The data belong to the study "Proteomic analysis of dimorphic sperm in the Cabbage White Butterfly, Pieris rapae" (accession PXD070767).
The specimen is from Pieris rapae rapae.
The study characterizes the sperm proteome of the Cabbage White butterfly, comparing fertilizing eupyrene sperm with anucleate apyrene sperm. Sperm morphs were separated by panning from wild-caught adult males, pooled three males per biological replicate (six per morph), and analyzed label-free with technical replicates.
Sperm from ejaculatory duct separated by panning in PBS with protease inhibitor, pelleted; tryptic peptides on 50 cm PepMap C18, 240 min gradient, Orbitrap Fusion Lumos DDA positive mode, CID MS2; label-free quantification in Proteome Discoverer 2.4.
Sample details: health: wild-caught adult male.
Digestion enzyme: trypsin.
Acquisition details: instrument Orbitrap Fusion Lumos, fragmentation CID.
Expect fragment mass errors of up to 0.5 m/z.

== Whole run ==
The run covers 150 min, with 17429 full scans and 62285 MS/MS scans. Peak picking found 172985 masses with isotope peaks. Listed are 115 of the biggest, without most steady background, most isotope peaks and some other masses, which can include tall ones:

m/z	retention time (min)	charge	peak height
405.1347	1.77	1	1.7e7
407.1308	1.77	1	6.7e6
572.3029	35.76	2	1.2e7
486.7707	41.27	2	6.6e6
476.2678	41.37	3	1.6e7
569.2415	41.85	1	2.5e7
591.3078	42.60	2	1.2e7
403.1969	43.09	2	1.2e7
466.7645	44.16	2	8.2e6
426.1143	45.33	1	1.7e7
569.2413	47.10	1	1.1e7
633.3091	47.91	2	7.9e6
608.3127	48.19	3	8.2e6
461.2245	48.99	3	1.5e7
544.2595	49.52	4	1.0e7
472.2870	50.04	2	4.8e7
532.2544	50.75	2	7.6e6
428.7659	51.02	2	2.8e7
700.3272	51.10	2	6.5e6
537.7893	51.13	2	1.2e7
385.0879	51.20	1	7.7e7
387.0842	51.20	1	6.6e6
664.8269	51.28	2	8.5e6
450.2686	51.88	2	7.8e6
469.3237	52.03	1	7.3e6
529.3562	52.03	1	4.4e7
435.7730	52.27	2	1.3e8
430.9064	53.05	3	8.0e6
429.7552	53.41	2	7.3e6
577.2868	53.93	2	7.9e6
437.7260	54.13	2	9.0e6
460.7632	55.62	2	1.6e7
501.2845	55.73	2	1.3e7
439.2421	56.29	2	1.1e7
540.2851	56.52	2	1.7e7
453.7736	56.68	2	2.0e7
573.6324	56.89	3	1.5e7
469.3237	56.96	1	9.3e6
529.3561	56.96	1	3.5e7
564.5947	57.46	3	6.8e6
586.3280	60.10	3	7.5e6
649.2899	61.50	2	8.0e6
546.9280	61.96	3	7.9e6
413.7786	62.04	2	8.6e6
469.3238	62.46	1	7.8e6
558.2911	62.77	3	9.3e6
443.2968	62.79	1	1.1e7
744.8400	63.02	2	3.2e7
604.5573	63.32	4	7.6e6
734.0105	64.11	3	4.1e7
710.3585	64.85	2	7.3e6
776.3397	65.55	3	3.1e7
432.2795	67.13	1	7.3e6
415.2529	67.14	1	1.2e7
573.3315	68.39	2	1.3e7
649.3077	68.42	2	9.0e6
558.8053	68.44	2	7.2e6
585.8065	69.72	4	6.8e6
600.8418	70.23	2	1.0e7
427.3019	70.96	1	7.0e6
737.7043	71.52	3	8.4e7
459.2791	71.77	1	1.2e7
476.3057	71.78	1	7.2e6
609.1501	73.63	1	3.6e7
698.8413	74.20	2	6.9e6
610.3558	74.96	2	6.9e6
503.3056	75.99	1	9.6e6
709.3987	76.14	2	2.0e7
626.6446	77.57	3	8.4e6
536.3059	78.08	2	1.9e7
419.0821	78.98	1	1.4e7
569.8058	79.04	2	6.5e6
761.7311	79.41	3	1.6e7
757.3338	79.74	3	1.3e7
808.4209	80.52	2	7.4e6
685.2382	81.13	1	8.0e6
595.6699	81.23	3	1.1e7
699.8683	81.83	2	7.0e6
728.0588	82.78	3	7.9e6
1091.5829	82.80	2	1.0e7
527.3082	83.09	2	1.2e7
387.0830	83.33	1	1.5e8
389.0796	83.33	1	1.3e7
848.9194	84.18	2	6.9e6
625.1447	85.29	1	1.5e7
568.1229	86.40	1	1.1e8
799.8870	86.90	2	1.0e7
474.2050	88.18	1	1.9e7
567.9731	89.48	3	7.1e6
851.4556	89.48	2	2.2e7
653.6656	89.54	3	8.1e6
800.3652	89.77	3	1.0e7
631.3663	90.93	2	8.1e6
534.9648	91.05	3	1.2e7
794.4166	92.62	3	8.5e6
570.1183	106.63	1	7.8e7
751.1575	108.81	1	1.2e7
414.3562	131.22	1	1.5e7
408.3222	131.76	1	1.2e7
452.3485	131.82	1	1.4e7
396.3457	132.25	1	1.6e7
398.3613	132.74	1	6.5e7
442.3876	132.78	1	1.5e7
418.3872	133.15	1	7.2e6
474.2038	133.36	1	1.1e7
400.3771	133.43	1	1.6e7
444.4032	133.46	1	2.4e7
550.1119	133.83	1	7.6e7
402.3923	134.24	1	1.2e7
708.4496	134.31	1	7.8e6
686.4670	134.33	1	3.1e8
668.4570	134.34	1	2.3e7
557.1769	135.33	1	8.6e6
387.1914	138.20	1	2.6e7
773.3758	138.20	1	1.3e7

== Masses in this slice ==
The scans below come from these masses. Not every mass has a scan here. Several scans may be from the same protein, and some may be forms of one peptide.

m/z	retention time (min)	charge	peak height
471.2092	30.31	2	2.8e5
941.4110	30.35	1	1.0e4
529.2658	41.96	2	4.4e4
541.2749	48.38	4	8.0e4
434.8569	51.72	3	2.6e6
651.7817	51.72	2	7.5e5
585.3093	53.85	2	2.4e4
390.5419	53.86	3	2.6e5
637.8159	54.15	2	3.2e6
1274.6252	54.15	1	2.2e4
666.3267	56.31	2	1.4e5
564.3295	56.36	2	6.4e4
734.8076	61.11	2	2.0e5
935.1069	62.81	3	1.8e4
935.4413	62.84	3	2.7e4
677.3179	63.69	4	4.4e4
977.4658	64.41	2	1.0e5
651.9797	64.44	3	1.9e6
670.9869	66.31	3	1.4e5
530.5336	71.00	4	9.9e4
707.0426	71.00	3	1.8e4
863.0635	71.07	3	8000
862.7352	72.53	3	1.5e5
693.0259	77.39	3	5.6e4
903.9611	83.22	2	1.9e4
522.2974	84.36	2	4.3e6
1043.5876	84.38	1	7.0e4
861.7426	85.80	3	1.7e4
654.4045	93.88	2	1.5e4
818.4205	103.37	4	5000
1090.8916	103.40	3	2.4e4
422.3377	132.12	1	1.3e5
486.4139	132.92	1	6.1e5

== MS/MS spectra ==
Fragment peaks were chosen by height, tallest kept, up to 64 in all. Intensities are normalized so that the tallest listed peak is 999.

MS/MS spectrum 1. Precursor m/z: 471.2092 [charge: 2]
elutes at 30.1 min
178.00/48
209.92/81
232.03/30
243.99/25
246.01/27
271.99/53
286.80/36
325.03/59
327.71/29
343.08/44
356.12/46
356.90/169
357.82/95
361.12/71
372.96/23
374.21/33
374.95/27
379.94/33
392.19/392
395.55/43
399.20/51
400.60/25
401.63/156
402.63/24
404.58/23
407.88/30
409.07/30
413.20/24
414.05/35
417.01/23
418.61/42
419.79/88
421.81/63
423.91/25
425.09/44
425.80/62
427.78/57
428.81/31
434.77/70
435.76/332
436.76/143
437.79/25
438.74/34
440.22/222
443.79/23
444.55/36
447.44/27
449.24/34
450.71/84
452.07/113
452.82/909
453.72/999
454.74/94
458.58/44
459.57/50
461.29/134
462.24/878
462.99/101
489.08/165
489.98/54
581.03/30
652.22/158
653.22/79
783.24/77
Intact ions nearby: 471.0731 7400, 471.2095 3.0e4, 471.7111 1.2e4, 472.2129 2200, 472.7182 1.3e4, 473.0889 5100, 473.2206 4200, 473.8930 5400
Assigned peaks:
| m/z | ion |
|---|---|
| 232.03 | y2 |
| 361.12 | y3 |
| 489.08 | y4 |
| 652.22 | y5 |
| 783.24 | y6 |
| 392.19 | y6^2+ |
| 343.08 | y3-H2O |
| 271.99 | b3-H2O |
| 425.09 | a4 |
| 462.24 | precursor-H2O^2+ |
| 489.98 | y4 13C |
| 653.22 | y5 13C |
Call: GTMYQEGR
Assignment confidence: 0.95
From: Uncharacterized protein (A0A220K8I7, Pieris rapae)

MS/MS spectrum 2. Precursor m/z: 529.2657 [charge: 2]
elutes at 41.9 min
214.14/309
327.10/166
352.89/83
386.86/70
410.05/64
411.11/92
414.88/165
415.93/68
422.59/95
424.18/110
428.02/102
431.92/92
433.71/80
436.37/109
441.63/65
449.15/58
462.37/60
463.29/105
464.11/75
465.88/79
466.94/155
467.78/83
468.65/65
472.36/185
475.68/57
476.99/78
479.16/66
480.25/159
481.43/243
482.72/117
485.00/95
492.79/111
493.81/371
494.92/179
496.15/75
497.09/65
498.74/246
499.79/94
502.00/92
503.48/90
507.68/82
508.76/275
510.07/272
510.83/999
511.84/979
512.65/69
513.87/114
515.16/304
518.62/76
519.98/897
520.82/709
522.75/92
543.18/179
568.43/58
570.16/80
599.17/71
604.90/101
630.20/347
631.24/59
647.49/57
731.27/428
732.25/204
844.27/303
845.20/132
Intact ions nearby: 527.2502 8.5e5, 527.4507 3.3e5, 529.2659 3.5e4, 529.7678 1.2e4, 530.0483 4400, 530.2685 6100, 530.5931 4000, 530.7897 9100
Assigned peaks:
| m/z | ion |
|---|---|
| 515.16 | y4 |
| 630.20 | y5 |
| 731.27 | y6 |
| 844.27 | y7 |
| 422.59 | y7^2+ |
| 214.14 | b2 |
| 327.10 | b3 |
| 428.02 | b4 |
| 543.18 | b5 |
| 411.11 | b4-NH3 |
| 519.98 | precursor-H2O^2+ |
| 631.24 | y5 13C |
| 732.25 | y6 13C |
| 845.20 | y7 13C |
Call: VNLTDPNER
Assignment confidence: 0.55
From: Uncharacterized protein (A0A220K8I7, Pieris rapae), if the peptide is right

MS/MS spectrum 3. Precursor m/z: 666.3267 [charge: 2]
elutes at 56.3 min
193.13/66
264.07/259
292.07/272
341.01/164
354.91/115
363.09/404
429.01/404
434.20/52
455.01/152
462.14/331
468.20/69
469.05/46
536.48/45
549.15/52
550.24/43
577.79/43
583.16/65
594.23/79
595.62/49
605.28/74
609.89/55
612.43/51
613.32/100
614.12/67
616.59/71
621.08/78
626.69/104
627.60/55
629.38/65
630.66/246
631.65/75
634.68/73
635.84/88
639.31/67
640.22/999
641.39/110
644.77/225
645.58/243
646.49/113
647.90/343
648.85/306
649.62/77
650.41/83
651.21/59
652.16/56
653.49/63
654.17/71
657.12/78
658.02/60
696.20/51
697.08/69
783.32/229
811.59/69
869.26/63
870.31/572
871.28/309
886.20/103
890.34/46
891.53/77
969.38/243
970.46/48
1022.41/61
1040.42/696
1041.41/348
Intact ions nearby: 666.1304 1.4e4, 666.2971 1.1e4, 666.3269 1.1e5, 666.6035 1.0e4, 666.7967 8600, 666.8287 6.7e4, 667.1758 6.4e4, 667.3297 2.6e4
Assigned peaks:
| m/z | ion |
|---|---|
| 468.20 | y4 |
| 583.16 | y5 |
| 696.20 | y6 |
| 783.32 | y7 |
| 870.31 | y8 |
| 969.38 | y9 |
| 1040.42 | y10 |
| 292.07 | b2 |
| 363.09 | b3 |
| 462.14 | b4 |
| 549.15 | b5 |
| 193.13 | a1 |
| 264.07 | a2 |
| 434.20 | a4 |
| 871.28 | y8 13C |
| 970.46 | y9 13C |
| 1041.41 | y10 13C |
Call: (+57.02)-YAAVSSLDGTYK
Assignment confidence: 0.70
From: Uncharacterized protein (A0A220K8I7, Pieris rapae), if the peptide is right

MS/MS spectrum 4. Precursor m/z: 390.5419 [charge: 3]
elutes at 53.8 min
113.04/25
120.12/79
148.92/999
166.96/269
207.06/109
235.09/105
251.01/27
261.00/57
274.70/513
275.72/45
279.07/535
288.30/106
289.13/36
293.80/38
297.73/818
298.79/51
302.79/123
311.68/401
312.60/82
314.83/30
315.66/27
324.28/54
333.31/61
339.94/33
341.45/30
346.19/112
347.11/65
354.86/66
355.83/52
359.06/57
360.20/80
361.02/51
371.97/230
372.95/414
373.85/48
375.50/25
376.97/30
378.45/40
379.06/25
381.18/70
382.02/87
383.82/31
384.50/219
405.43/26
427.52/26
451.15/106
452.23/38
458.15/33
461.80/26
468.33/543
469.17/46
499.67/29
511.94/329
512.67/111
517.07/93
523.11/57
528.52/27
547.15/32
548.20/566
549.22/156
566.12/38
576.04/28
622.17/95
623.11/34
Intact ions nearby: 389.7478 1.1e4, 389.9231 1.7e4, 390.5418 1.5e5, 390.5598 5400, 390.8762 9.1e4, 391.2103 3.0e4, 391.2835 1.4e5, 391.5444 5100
Assigned peaks:
| m/z | ion |
|---|---|
| 451.15 | y3 |
| 548.20 | y4 |
| 274.70 | y4^2+ |
| 468.33 | y7^2+ |
| 511.94 | y8^2+ |
| 235.09 | b2 |
| 523.11 | b4 |
| 622.17 | b5 |
| 311.68 | b5^2+ |
| 360.20 | b6^2+ |
| 302.79 | b5-H2O^2+ |
| 207.06 | a2 |
| 384.50 | precursor-H2O^3+ |
| 452.23 | y3 13C |
| 549.22 | y4 13C |
| 623.11 | b5 13C |
Call: FSC(+57.02)KVPYLR
Assignment confidence: 0.99
From: Uncharacterized protein (A0A220K8I7, Pieris rapae)

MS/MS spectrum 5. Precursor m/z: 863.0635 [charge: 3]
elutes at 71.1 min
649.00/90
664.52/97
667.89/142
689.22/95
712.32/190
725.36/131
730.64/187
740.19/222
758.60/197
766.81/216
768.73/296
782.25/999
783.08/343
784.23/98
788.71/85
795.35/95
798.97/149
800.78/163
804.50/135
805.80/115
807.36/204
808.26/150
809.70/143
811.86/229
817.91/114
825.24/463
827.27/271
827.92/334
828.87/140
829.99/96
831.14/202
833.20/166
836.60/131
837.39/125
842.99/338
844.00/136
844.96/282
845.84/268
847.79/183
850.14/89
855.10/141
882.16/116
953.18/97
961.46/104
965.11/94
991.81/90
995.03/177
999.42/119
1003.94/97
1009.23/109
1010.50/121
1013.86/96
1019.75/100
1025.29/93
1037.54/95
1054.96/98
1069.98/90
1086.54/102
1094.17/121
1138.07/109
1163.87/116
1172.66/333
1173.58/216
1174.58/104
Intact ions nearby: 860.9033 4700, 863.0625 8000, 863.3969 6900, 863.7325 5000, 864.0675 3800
Assigned peaks: none
Call: unknown

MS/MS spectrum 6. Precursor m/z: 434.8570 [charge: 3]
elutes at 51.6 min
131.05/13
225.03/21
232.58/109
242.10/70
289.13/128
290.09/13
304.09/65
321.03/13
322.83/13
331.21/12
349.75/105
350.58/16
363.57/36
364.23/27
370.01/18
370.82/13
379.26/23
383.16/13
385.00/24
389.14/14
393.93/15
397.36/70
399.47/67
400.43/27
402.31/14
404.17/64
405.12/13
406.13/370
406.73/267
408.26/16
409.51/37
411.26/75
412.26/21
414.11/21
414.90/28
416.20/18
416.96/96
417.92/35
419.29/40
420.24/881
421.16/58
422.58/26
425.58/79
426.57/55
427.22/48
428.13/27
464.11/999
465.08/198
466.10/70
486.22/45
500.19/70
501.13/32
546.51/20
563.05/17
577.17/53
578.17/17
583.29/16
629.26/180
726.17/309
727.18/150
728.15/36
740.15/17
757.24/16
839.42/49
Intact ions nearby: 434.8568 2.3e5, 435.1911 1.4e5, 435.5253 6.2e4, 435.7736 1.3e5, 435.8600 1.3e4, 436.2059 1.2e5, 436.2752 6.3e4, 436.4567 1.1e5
Assigned peaks:
| m/z | ion |
|---|---|
| 304.09 | y2 |
| 464.11 | y3 |
| 232.58 | y3^2+ |
| 577.17 | y4 |
| 289.13 | y4^2+ |
| 726.17 | b5 |
| 363.57 | b5^2+ |
| 839.42 | b6 |
| 420.24 | b6^2+ |
| 500.19 | b7^2+ |
| 465.08 | y3 13C |
| 578.17 | y4 13C |
| 727.18 | b5 13C |
Call: FHYDYIC(+57.02)ER
Assignment confidence: 0.99
From: Uncharacterized protein (A0A220K8I7, Pieris rapae)

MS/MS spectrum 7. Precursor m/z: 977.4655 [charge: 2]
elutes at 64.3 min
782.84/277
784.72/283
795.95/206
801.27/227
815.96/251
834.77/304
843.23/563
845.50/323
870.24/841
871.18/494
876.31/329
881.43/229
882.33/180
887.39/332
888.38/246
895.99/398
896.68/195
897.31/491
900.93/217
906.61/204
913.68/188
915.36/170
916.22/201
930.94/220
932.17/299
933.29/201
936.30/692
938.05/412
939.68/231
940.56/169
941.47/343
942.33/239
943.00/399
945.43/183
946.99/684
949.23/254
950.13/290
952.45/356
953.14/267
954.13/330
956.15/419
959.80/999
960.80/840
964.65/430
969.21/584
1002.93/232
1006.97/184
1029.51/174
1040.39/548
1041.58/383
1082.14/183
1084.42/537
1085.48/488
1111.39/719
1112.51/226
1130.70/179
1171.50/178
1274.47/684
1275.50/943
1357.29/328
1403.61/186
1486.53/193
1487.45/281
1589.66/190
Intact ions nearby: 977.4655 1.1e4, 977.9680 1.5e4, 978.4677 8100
Assigned peaks:
| m/z | ion |
|---|---|
| 870.24 | y8 |
| 969.21 | y9 |
| 1040.39 | y10 |
| 1111.39 | y11 |
| 1274.47 | y12 |
| 815.96 | y15^2+ |
| 895.99 | y16^2+ |
| 843.23 | b6 |
| 1084.42 | b9 |
| 1171.50 | b10 |
| 1486.53 | b13 |
| 871.18 | y8 13C |
| 1041.58 | y10 13C |
| 1112.51 | y11 13C |
Call: YC(+57.02)IDKYAAVSSLDGTYK
Assignment confidence: 0.99
From: Uncharacterized protein (A0A220K8I7, Pieris rapae)

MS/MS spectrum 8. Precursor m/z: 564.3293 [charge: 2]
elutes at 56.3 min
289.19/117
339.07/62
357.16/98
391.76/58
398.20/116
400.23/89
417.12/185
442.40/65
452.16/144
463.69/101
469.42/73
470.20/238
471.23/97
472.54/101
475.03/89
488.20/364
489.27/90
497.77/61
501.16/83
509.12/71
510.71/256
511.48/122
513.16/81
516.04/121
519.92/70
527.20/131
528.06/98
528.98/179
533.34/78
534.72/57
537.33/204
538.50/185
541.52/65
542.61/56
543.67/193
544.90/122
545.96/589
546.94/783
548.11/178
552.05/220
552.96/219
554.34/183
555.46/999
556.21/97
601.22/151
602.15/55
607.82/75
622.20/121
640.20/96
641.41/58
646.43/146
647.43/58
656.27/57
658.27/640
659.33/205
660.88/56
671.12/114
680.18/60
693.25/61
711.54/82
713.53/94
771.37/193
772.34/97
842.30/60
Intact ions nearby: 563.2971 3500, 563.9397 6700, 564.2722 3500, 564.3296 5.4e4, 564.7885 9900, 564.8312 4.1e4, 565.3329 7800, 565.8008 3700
Assigned peaks:
| m/z | ion |
|---|---|
| 289.19 | y2 |
| 417.12 | y3 |
| 488.20 | y4 |
| 601.22 | y5 |
| 658.27 | y6 |
| 771.37 | y7 |
| 357.16 | b4 |
| 527.20 | b6 |
| 339.07 | b4-H2O |
| 452.16 | b5-H2O |
| 693.25 | b8-H2O |
| 470.20 | b5 or y4-H2O |
| 555.46 | precursor-H2O^2+ |
| 489.27 | y4 13C |
| 602.15 | y5 13C |
| 659.33 | y6 13C |
| 772.34 | y7 13C |
Call: LATALGLAQNR
Assignment confidence: 0.99
From: Ancestral coatomer element 1 Sec16/Sec31 domain-containing protein (PIBRA_LOCUS6536, A0A9P0TCW8, Pieris brassicae)

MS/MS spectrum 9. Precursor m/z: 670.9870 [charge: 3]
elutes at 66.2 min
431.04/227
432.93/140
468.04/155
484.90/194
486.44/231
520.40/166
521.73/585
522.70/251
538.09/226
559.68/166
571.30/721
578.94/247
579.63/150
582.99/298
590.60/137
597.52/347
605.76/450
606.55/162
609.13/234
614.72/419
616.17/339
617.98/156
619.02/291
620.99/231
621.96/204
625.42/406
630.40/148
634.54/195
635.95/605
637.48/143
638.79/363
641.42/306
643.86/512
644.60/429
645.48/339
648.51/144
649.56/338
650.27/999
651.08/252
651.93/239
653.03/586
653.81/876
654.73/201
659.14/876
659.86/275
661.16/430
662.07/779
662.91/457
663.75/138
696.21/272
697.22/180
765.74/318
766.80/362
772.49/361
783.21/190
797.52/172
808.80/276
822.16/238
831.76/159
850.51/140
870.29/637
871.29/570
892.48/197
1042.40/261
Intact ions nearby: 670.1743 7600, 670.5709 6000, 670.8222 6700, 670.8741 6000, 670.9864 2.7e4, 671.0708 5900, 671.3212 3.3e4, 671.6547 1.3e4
Assigned peaks:
| m/z | ion |
|---|---|
| 696.21 | y6 |
| 783.21 | y7 |
| 870.29 | y8 |
| 609.13 | b4 |
| 486.44 | b7^2+ |
| 1042.40 | b8 |
| 521.73 | b8^2+ |
| 571.30 | b9^2+ |
| 614.72 | b10^2+ |
| 772.49 | b13^2+ |
Call: (+57.02)-YC(+57.02)IDKYAAVSSLDGTYK
Assignment confidence: 0.70
From: Uncharacterized protein (A0A220K8I7, Pieris rapae), if the peptide is right

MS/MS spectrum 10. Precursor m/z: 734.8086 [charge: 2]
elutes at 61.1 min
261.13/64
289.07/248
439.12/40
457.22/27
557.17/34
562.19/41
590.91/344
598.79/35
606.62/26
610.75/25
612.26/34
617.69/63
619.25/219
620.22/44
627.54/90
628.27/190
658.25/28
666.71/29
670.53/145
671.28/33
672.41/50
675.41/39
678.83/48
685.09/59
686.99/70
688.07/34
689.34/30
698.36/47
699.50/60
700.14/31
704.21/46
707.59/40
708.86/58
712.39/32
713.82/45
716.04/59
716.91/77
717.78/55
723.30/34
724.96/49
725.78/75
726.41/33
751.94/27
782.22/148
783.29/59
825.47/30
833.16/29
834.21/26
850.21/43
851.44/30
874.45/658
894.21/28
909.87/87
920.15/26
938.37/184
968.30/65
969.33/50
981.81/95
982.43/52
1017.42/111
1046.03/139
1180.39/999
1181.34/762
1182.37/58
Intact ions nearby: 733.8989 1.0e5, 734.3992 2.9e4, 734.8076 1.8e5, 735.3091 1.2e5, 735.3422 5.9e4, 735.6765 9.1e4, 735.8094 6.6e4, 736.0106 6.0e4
Assigned peaks:
| m/z | ion |
|---|---|
| 562.19 | y4 |
| 619.25 | y5 |
| 782.22 | y6 |
| 968.30 | y7 |
| 1180.39 | y9 |
| 590.91 | y9^2+ |
| 670.53 | y10^2+ |
| 289.07 | b2 |
| 850.21 | b6 |
| 725.78 | precursor-H2O^2+ |
| 620.22 | y5 13C |
| 783.29 | y6 13C |
| 969.33 | y7 13C |
Call: (+57.02)-AC(+57.02)PDWYGC(+57.02)NLR
Assignment confidence: 0.85
From: Uncharacterized protein (A0A220K8I7, Pieris rapae)

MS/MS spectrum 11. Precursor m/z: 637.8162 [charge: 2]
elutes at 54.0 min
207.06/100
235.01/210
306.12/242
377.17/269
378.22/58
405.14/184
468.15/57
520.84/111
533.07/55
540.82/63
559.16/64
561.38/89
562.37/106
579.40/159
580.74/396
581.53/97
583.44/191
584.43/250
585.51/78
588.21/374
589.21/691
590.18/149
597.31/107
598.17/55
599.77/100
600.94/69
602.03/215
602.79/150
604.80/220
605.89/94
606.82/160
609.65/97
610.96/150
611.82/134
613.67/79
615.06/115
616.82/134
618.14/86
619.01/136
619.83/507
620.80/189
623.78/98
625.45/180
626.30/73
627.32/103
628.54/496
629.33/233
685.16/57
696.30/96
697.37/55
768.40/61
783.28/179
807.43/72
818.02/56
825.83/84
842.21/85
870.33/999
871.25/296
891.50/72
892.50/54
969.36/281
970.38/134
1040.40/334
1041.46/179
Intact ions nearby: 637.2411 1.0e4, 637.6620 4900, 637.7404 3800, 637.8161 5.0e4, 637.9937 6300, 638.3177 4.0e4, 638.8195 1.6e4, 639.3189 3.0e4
Compared with scan 7, the neutral mass is about 679.30 Da lighter. Recurring here: scan 7's y8, y9 and y10. Shifted by that mass: that scan's b9 to 405.14 (b4 here), b13 to 807.43 (b8 here).
Assigned peaks:
| m/z | ion |
|---|---|
| 468.15 | y4 |
| 696.30 | y6 |
| 783.28 | y7 |
| 870.33 | y8 |
| 969.36 | y9 |
| 1040.40 | y10 |
| 520.84 | y10^2+ |
| 235.01 | b2 |
| 306.12 | b3 |
| 405.14 | b4 |
| 807.43 | b8 |
| 207.06 | a2 |
| 377.17 | a4 |
| 628.54 | precursor-H2O^2+ |
| 697.37 | y6 13C |
| 871.25 | y8 13C |
| 970.38 | y9 13C |
| 1041.46 | y10 13C |
Call: YAAVSSLDGTYK
Assignment confidence: 0.99
From: Uncharacterized protein (A0A220K8I7, Pieris rapae)

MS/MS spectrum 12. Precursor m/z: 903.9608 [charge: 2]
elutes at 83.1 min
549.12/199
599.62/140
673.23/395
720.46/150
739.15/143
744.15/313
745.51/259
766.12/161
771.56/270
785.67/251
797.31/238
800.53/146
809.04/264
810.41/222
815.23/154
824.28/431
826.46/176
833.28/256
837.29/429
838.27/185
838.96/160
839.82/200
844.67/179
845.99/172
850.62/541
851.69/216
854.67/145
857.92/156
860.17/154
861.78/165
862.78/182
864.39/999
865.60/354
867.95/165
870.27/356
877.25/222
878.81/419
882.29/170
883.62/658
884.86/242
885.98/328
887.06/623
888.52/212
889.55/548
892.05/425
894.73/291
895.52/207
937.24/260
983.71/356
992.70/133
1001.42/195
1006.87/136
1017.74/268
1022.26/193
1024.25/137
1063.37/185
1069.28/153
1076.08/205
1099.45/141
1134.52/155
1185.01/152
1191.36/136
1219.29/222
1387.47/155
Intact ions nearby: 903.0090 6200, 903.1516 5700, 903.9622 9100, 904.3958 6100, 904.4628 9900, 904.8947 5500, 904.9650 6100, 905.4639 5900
Assigned peaks:
| m/z | ion |
|---|---|
| 673.23 | y7 |
| 744.15 | y8 |
| 1001.42 | y11 |
| 1063.37 | b10 |
| 1134.52 | b11 |
| 888.52 | b8-NH3 |
Call: AAQLC(+57.02)YVVSAAGDALAAR
Assignment confidence: 0.90
From: Ancestral coatomer element 1 Sec16/Sec31 domain-containing protein (PIBRA_LOCUS6536, A0A9P0TCW8, Pieris brassicae)

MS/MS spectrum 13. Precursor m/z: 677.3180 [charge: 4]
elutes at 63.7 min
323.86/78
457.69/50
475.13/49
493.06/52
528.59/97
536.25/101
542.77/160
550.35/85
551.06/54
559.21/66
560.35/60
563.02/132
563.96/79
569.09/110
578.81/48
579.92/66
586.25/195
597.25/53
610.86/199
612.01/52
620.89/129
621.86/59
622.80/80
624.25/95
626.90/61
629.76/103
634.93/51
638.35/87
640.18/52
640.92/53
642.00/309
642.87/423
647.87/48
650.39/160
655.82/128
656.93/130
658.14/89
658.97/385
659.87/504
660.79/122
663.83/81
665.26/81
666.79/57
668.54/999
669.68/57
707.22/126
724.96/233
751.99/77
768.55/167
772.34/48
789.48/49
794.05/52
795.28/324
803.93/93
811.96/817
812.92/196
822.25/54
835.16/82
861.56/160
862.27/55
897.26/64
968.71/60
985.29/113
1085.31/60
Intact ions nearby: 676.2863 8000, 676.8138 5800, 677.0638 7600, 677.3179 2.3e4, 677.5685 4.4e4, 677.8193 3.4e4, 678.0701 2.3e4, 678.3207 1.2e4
Assigned peaks:
| m/z | ion |
|---|---|
| 569.09 | y4 |
| 610.86 | y10^2+ |
| 668.54 | y11^2+ |
| 724.96 | y12^2+ |
| 768.55 | y13^2+ |
| 811.96 | y14^2+ |
| 861.56 | y15^2+ |
| 795.28 | y21^3+ |
| 457.69 | b7^2+ |
| 985.29 | b8 |
| 542.77 | b9^2+ |
| 586.25 | b10^2+ |
| 629.76 | b11^2+ |
| 772.34 | b14^2+ |
| 968.71 | b17^2+ |
| 620.89 | b11-H2O^2+ |
Call: YC(+57.02)IDKYAAVSSLDGTYKTTYC(+57.02)AR
Assignment confidence: 0.99
From: Uncharacterized protein (A0A220K8I7, Pieris rapae)

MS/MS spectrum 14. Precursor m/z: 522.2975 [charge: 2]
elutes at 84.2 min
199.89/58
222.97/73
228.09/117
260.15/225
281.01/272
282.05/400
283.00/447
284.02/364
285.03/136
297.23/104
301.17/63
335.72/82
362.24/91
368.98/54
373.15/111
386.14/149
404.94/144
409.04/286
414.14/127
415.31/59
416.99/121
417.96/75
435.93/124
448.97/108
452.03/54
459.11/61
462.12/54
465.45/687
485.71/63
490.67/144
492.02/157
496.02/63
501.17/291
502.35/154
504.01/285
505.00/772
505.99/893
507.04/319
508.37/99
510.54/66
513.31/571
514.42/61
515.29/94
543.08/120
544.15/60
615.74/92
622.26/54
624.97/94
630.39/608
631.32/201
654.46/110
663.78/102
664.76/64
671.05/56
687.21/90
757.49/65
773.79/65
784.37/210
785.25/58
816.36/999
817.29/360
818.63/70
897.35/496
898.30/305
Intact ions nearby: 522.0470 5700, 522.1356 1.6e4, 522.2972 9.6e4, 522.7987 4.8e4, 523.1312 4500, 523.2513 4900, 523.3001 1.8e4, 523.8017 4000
Assigned peaks:
| m/z | ion |
|---|---|
| 260.15 | y2 |
| 373.15 | y3 |
| 501.17 | y4 |
| 630.39 | y5 |
| 816.36 | y6 |
| 465.45 | y7^2+ |
| 228.09 | b3 |
| 414.14 | b4 |
| 543.08 | b5 |
| 784.37 | b7 |
| 897.35 | b8 |
| 513.31 | precursor-H2O^2+ |
| 631.32 | y5 13C |
| 785.25 | b7 13C |
| 817.29 | y6 13C |
| 898.30 | b8 13C |
Call: GGIWEQLLK
Assignment confidence: 0.99
From: Uncharacterized protein (A0A220K8I7, Pieris rapae)

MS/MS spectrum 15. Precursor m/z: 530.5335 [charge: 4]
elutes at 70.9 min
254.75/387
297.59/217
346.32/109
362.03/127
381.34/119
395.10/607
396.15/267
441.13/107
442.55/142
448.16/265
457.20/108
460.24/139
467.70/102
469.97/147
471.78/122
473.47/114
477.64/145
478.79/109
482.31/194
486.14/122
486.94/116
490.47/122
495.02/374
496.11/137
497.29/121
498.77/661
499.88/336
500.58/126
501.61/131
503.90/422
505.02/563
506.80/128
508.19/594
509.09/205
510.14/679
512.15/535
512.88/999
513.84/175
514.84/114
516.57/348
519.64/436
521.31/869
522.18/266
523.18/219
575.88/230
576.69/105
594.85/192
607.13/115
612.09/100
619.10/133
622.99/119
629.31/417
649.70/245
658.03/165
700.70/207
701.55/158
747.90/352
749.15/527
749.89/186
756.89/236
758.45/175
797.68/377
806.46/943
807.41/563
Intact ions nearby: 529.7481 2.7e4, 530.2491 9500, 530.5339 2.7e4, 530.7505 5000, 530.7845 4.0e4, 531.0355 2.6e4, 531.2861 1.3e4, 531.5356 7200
Assigned peaks:
| m/z | ion |
|---|---|
| 508.19 | y4 |
| 254.75 | y4^2+ |
| 607.13 | y5 |
| 749.15 | y12^2+ |
| 629.31 | y15^3+ |
| 756.89 | b12^2+ |
| 806.46 | b13^2+ |
| 395.10 | y3 or b3 |
| 505.02 | b12^3+ or b4-H2O |
| 658.03 | b10^2+ or y16^3+ |
| 509.09 | y4 13C |
Call: FSC(+57.02)KVPYLRYPTVLGYR
Assignment confidence: 0.99
From: Uncharacterized protein (A0A220K8I7, Pieris rapae)

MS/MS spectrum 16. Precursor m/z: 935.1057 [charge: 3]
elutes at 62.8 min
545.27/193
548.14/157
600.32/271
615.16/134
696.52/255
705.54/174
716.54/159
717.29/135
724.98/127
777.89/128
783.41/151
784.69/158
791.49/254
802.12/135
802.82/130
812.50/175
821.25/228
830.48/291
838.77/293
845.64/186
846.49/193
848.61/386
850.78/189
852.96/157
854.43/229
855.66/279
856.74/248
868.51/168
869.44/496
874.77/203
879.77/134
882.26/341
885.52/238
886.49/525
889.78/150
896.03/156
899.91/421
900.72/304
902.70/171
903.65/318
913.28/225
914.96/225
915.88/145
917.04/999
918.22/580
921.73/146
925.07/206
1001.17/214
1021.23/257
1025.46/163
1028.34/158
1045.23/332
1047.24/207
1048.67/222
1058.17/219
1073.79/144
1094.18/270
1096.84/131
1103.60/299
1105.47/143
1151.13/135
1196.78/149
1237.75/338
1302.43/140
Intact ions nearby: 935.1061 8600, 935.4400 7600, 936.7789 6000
Assigned peaks:
| m/z | ion |
|---|---|
| 545.27 | y5 |
| 917.04 | y9 |
| 1045.23 | y10 |
| 716.54 | y13^2+ |
| 846.49 | y15^2+ |
| 889.78 | y16^2+ |
| 1237.75 | y23^2+ |
| 1025.46 | b10 |
| 879.77 | b16^2+ |
| 830.48 | b15^2+ or y8 |
| 918.22 | y9 13C |
Call: LSESSLGTLHSC(+57.02)VQC(+57.02)VQSGDLNGAQR
Assignment confidence: 0.90
From: Ancestral coatomer element 1 Sec16/Sec31 domain-containing protein (PIBRA_LOCUS6536, A0A9P0TCW8, Pieris brassicae)

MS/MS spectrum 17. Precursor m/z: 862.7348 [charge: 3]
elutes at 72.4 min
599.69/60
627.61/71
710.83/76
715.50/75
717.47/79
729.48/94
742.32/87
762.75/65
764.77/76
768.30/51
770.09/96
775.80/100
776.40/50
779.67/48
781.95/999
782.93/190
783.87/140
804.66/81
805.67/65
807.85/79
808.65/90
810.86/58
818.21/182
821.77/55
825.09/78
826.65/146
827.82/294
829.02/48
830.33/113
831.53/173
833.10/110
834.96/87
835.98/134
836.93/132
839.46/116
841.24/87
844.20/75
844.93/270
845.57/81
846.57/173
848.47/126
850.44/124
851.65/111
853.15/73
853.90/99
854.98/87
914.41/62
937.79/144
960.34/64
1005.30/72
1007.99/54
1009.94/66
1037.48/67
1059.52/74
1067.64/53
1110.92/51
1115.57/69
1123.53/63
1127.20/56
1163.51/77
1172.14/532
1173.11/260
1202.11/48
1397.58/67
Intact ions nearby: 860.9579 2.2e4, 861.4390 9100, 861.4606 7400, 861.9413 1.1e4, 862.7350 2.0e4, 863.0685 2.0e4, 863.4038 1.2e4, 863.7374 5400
Assigned peaks:
| m/z | ion |
|---|---|
| 914.41 | y9 |
| 825.09 | y16^2+ |
| 1123.53 | y21^2+ |
| 1172.14 | y22^2+ |
| 781.95 | y22^3+ |
| 779.67 | b15^2+ |
| 937.79 | b18^2+ or y18^2+ |
Call: DGAPEEIILNSHLPADNSGGDSSYK
Assignment confidence: 0.90
From: a variant or close relative of Uncharacterized protein (A0A220K8I7, Pieris rapae)

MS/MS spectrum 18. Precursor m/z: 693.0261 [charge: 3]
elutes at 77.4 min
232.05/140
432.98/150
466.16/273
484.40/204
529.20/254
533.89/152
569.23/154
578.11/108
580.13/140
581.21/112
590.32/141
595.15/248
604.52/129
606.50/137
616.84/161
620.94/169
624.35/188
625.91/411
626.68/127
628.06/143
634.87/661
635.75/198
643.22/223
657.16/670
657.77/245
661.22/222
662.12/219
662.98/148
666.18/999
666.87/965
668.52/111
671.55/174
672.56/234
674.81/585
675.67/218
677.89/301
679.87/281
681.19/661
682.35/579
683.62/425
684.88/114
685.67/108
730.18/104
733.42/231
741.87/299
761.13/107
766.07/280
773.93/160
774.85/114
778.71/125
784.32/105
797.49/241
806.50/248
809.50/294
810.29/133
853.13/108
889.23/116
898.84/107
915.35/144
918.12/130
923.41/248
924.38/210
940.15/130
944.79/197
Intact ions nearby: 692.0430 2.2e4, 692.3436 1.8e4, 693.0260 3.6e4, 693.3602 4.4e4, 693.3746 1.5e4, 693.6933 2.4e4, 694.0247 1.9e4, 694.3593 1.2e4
Assigned peaks:
| m/z | ion |
|---|---|
| 232.05 | y2 |
| 466.16 | y4 |
| 595.15 | y5 |
| 809.50 | y7 |
| 484.40 | b10^2+ |
| 634.87 | b13^2+ |
| 741.87 | b15^2+ |
| 806.50 | b16^2+ |
| 625.91 | b13-H2O^2+ |
| 578.11 | b12^2+ or y5-NH3 |
| 923.41 | b18^2+ or y18-H2O^2+ |
Call: GRPVQDGGSLTSILTEYAGR
Assignment confidence: 0.90
From: Ancestral coatomer element 1 Sec16/Sec31 domain-containing protein (PIBRA_LOCUS6536, A0A9P0TCW8, Pieris brassicae)

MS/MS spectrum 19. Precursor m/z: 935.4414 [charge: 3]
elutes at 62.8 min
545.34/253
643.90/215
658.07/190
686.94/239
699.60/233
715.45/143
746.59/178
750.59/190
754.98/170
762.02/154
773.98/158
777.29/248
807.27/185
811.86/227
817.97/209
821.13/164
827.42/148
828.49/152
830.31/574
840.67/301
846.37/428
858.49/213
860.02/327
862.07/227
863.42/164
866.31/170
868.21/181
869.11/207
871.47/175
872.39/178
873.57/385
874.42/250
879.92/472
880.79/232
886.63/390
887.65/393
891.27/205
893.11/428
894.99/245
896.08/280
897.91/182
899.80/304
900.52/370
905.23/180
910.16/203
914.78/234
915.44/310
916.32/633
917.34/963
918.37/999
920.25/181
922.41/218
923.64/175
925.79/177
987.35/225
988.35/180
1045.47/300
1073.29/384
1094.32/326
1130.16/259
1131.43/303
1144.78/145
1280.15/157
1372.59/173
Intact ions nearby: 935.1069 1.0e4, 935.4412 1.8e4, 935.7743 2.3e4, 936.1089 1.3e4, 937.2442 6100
Assigned peaks:
| m/z | ion |
|---|---|
| 545.34 | y5 |
| 830.31 | y8 |
| 917.34 | y9 |
| 1045.47 | y10 |
| 846.37 | y15^2+ |
| 1094.32 | y20^2+ |
| 750.59 | b14^2+ |
| 879.92 | b16^2+ |
| 987.35 | b18^2+ |
| 1073.29 | b20^2+ |
| 1130.16 | b21^2+ |
Call: LSESSLGTLHSC(+57.02)VQC(+57.02)VQSGDLNGAQR via the M+1 peak
Assignment confidence: 0.90
From: Ancestral coatomer element 1 Sec16/Sec31 domain-containing protein (PIBRA_LOCUS6536, A0A9P0TCW8, Pieris brassicae)

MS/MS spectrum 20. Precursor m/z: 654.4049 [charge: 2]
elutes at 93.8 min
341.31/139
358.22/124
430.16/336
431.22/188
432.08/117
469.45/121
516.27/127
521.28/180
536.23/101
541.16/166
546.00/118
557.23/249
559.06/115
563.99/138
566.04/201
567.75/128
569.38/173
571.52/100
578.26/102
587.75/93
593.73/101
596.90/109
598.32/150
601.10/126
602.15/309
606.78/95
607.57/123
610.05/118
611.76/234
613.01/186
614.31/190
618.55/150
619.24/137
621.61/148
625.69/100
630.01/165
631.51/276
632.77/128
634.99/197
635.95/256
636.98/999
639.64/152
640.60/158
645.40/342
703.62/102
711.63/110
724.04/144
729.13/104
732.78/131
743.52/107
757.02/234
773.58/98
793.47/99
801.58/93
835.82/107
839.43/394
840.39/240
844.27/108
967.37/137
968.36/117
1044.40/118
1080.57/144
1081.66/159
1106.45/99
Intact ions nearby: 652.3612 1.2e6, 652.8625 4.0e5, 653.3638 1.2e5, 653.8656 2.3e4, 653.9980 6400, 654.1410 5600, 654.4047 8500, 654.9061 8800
Assigned peaks:
| m/z | ion |
|---|---|
| 516.27 | y4 |
| 839.43 | y7 |
| 1080.57 | y9 |
| 341.31 | b3 |
| 469.45 | b4 |
| 645.40 | precursor-H2O^2+ |
| 840.39 | y7 13C |
Call: NILQPLLIDIR
Assignment confidence: 0.99
From: Methyltransferase-like 26 (PIBRA_LOCUS7739, A0A9P0TGR4, Pieris brassicae)

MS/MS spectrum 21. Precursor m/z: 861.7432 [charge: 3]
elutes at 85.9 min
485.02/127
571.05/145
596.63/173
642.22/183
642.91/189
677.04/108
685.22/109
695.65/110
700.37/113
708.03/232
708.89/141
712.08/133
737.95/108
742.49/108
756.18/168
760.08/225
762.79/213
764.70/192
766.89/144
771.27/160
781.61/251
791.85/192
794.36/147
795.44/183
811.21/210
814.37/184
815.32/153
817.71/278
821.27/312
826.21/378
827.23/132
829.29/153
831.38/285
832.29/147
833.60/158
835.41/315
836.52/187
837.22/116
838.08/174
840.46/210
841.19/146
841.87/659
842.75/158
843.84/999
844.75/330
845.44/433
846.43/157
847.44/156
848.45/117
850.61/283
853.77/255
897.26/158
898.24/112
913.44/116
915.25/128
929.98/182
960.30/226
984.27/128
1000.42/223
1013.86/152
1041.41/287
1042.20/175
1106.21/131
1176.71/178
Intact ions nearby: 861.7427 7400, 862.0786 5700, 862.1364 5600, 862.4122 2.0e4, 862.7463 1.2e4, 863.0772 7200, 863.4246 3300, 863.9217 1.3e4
Assigned peaks:
| m/z | ion |
|---|---|
| 897.26 | y7 |
| 1041.41 | y9 |
| 708.03 | b14^2+ |
| 843.84 | b17^2+ |
| 1000.42 | b20^2+ |
| 984.27 | y8 or y18^2+ |
| 898.24 | y7 13C |
Call: LASQGC(+57.02)LQSALTALQGSPSEMYDR
Assignment confidence: 0.60
From: Ancestral coatomer element 1 Sec16/Sec31 domain-containing protein (PIBRA_LOCUS6536, A0A9P0TCW8, Pieris brassicae), if the peptide is right

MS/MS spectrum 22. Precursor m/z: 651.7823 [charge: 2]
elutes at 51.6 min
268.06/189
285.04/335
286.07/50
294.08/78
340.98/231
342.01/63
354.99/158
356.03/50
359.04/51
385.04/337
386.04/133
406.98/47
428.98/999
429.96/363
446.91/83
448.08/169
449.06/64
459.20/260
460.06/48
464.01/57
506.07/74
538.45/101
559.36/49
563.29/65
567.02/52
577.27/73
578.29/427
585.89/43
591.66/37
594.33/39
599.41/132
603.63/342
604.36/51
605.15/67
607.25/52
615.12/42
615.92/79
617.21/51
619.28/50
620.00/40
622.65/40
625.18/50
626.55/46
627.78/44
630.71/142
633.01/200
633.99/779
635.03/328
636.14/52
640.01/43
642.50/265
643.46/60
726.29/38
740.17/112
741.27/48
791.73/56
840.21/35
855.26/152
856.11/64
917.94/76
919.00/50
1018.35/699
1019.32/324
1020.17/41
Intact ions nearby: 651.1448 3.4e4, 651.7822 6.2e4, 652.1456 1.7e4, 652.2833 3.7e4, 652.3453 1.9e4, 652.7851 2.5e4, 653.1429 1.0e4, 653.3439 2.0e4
Same neutral mass as scan 6, in a different charge state and at about the same time. Recurring here: that scan's b5, y3 and y4.
Assigned peaks:
| m/z | ion |
|---|---|
| 464.01 | y3 |
| 577.27 | y4 |
| 740.17 | y5 |
| 855.26 | y6 |
| 1018.35 | y7 |
| 578.29 | y8^2+ |
| 285.04 | b2 |
| 448.08 | b3 |
| 726.29 | b5 |
| 268.06 | b2-NH3 |
| 642.50 | precursor-H2O^2+ |
| 449.06 | b3 13C |
| 741.27 | y5 13C |
| 856.11 | y6 13C |
| 1019.32 | y7 13C |
Call: FHYDYIC(+57.02)ER
Assignment confidence: 0.99
From: Uncharacterized protein (A0A220K8I7, Pieris rapae)

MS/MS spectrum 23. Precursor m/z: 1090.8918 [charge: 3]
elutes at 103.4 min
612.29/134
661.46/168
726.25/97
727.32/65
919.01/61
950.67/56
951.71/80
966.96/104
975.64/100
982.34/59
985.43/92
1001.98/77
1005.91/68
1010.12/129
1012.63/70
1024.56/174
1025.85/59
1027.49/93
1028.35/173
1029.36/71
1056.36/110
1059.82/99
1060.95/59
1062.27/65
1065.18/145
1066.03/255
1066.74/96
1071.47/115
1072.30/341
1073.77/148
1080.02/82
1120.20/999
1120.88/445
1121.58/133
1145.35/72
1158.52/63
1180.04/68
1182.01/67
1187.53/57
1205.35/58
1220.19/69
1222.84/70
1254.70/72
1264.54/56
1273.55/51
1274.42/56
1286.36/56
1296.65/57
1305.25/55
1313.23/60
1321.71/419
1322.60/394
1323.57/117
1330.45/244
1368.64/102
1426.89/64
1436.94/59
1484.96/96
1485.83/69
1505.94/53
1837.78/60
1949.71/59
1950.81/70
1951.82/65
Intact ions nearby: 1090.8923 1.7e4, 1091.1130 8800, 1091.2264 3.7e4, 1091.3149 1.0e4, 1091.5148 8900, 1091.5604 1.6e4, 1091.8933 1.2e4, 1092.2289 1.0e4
Assigned peaks:
| m/z | ion |
|---|---|
| 612.29 | y5 |
| 726.25 | y6 |
| 982.34 | y8 |
| 1321.71 | y11 |
| 661.46 | y11^2+ |
| 1027.49 | b10 |
| 919.01 | b17^2+ |
| 1949.71 | b18 |
| 975.64 | b18^2+ |
| 1145.35 | b21^2+ |
| 1330.45 | b24^2+ |
| 1484.96 | b27^2+ |
| 966.96 | b18-NH3^2+ or b18-H2O^2+ |
| 1080.02 | b20-NH3^2+ or b20-H2O^2+ |
| 1322.60 | y11 13C |
| 1950.81 | b18 13C |
Call: KLDLDNSGALSIDEFMSLPELQQNPLVQR
Assignment confidence: 0.90
From: EF-hand domain-containing protein (PIBRA_LOCUS1801, A0A9P0T4Z2, Pieris brassicae)

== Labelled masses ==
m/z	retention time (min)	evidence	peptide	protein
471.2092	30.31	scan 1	GTMYQEGR	Uncharacterized protein (A0A220K8I7)
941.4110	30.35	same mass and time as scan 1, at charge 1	GTMYQEGR	Uncharacterized protein (A0A220K8I7)
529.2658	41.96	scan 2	VNLTDPNER (uncertain)	Uncharacterized protein (A0A220K8I7), if the peptide is right
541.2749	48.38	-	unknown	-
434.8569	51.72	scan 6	FHYDYIC(+57.02)ER	Uncharacterized protein (A0A220K8I7)
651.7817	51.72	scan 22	FHYDYIC(+57.02)ER	Uncharacterized protein (A0A220K8I7)
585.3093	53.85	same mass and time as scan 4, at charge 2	FSC(+57.02)KVPYLR	Uncharacterized protein (A0A220K8I7)
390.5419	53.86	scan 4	FSC(+57.02)KVPYLR	Uncharacterized protein (A0A220K8I7)
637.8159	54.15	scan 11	YAAVSSLDGTYK	Uncharacterized protein (A0A220K8I7)
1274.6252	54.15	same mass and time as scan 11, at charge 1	YAAVSSLDGTYK	Uncharacterized protein (A0A220K8I7)
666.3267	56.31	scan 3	(+57.02)-YAAVSSLDGTYK (uncertain)	Uncharacterized protein (A0A220K8I7), if the peptide is right
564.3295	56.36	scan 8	LATALGLAQNR	Ancestral coatomer element 1 Sec16/Sec31 domain-containing protein (A0A9P0TCW8)
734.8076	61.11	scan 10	(+57.02)-AC(+57.02)PDWYGC(+57.02)NLR	Uncharacterized protein (A0A220K8I7)
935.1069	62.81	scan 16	LSESSLGTLHSC(+57.02)VQC(+57.02)VQSGDLNGAQR	Ancestral coatomer element 1 Sec16/Sec31 domain-containing protein (A0A9P0TCW8)
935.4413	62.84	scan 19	LSESSLGTLHSC(+57.02)VQC(+57.02)VQSGDLNGAQR via the M+1 peak	Ancestral coatomer element 1 Sec16/Sec31 domain-containing protein (A0A9P0TCW8)
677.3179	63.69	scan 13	YC(+57.02)IDKYAAVSSLDGTYKTTYC(+57.02)AR	Uncharacterized protein (A0A220K8I7)
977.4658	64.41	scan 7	YC(+57.02)IDKYAAVSSLDGTYK	Uncharacterized protein (A0A220K8I7)
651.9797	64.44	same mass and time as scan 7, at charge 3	YC(+57.02)IDKYAAVSSLDGTYK	Uncharacterized protein (A0A220K8I7)
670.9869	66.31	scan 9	(+57.02)-YC(+57.02)IDKYAAVSSLDGTYK (uncertain)	Uncharacterized protein (A0A220K8I7), if the peptide is right
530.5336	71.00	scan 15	FSC(+57.02)KVPYLRYPTVLGYR	Uncharacterized protein (A0A220K8I7)
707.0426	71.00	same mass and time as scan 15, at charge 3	FSC(+57.02)KVPYLRYPTVLGYR	Uncharacterized protein (A0A220K8I7)
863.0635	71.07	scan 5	unknown	-
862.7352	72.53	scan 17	DGAPEEIILNSHLPADNSGGDSSYK	a variant or close relative of Uncharacterized protein (A0A220K8I7)
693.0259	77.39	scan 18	GRPVQDGGSLTSILTEYAGR	Ancestral coatomer element 1 Sec16/Sec31 domain-containing protein (A0A9P0TCW8)
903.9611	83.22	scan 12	AAQLC(+57.02)YVVSAAGDALAAR	Ancestral coatomer element 1 Sec16/Sec31 domain-containing protein (A0A9P0TCW8)
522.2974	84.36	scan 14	GGIWEQLLK	Uncharacterized protein (A0A220K8I7)
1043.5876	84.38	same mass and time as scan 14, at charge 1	GGIWEQLLK	Uncharacterized protein (A0A220K8I7)
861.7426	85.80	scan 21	LASQGC(+57.02)LQSALTALQGSPSEMYDR (uncertain)	Ancestral coatomer element 1 Sec16/Sec31 domain-containing protein (A0A9P0TCW8), if the peptide is right
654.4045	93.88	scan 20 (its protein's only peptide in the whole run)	NILQPLLIDIR	Methyltransferase-like 26 (A0A9P0TGR4) (rests on one peptide)
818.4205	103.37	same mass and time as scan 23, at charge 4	KLDLDNSGALSIDEFMSLPELQQNPLVQR	EF-hand domain-containing protein (A0A9P0T4Z2)
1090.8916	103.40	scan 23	KLDLDNSGALSIDEFMSLPELQQNPLVQR	EF-hand domain-containing protein (A0A9P0T4Z2)
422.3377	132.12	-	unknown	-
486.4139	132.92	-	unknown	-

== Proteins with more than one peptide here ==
- Scans 1, 4, 6, 7, 10, 11, 13, 14, 15, 17 and 22: 10 peptides of Uncharacterized protein (A0A220K8I7, Pieris rapae) or of its close relatives. Scans 2, 3 and 9 may belong here too.
- Scans 8, 12, 16, 18 and 19: 4 peptides of Ancestral coatomer element 1 Sec16/Sec31 domain-containing protein (PIBRA_LOCUS6536, A0A9P0TCW8, Pieris brassicae). These scans cover residues 661-678, 710-729, 754-764 and 1188-1213 of its 1246 residues. Scan 21 may belong here too.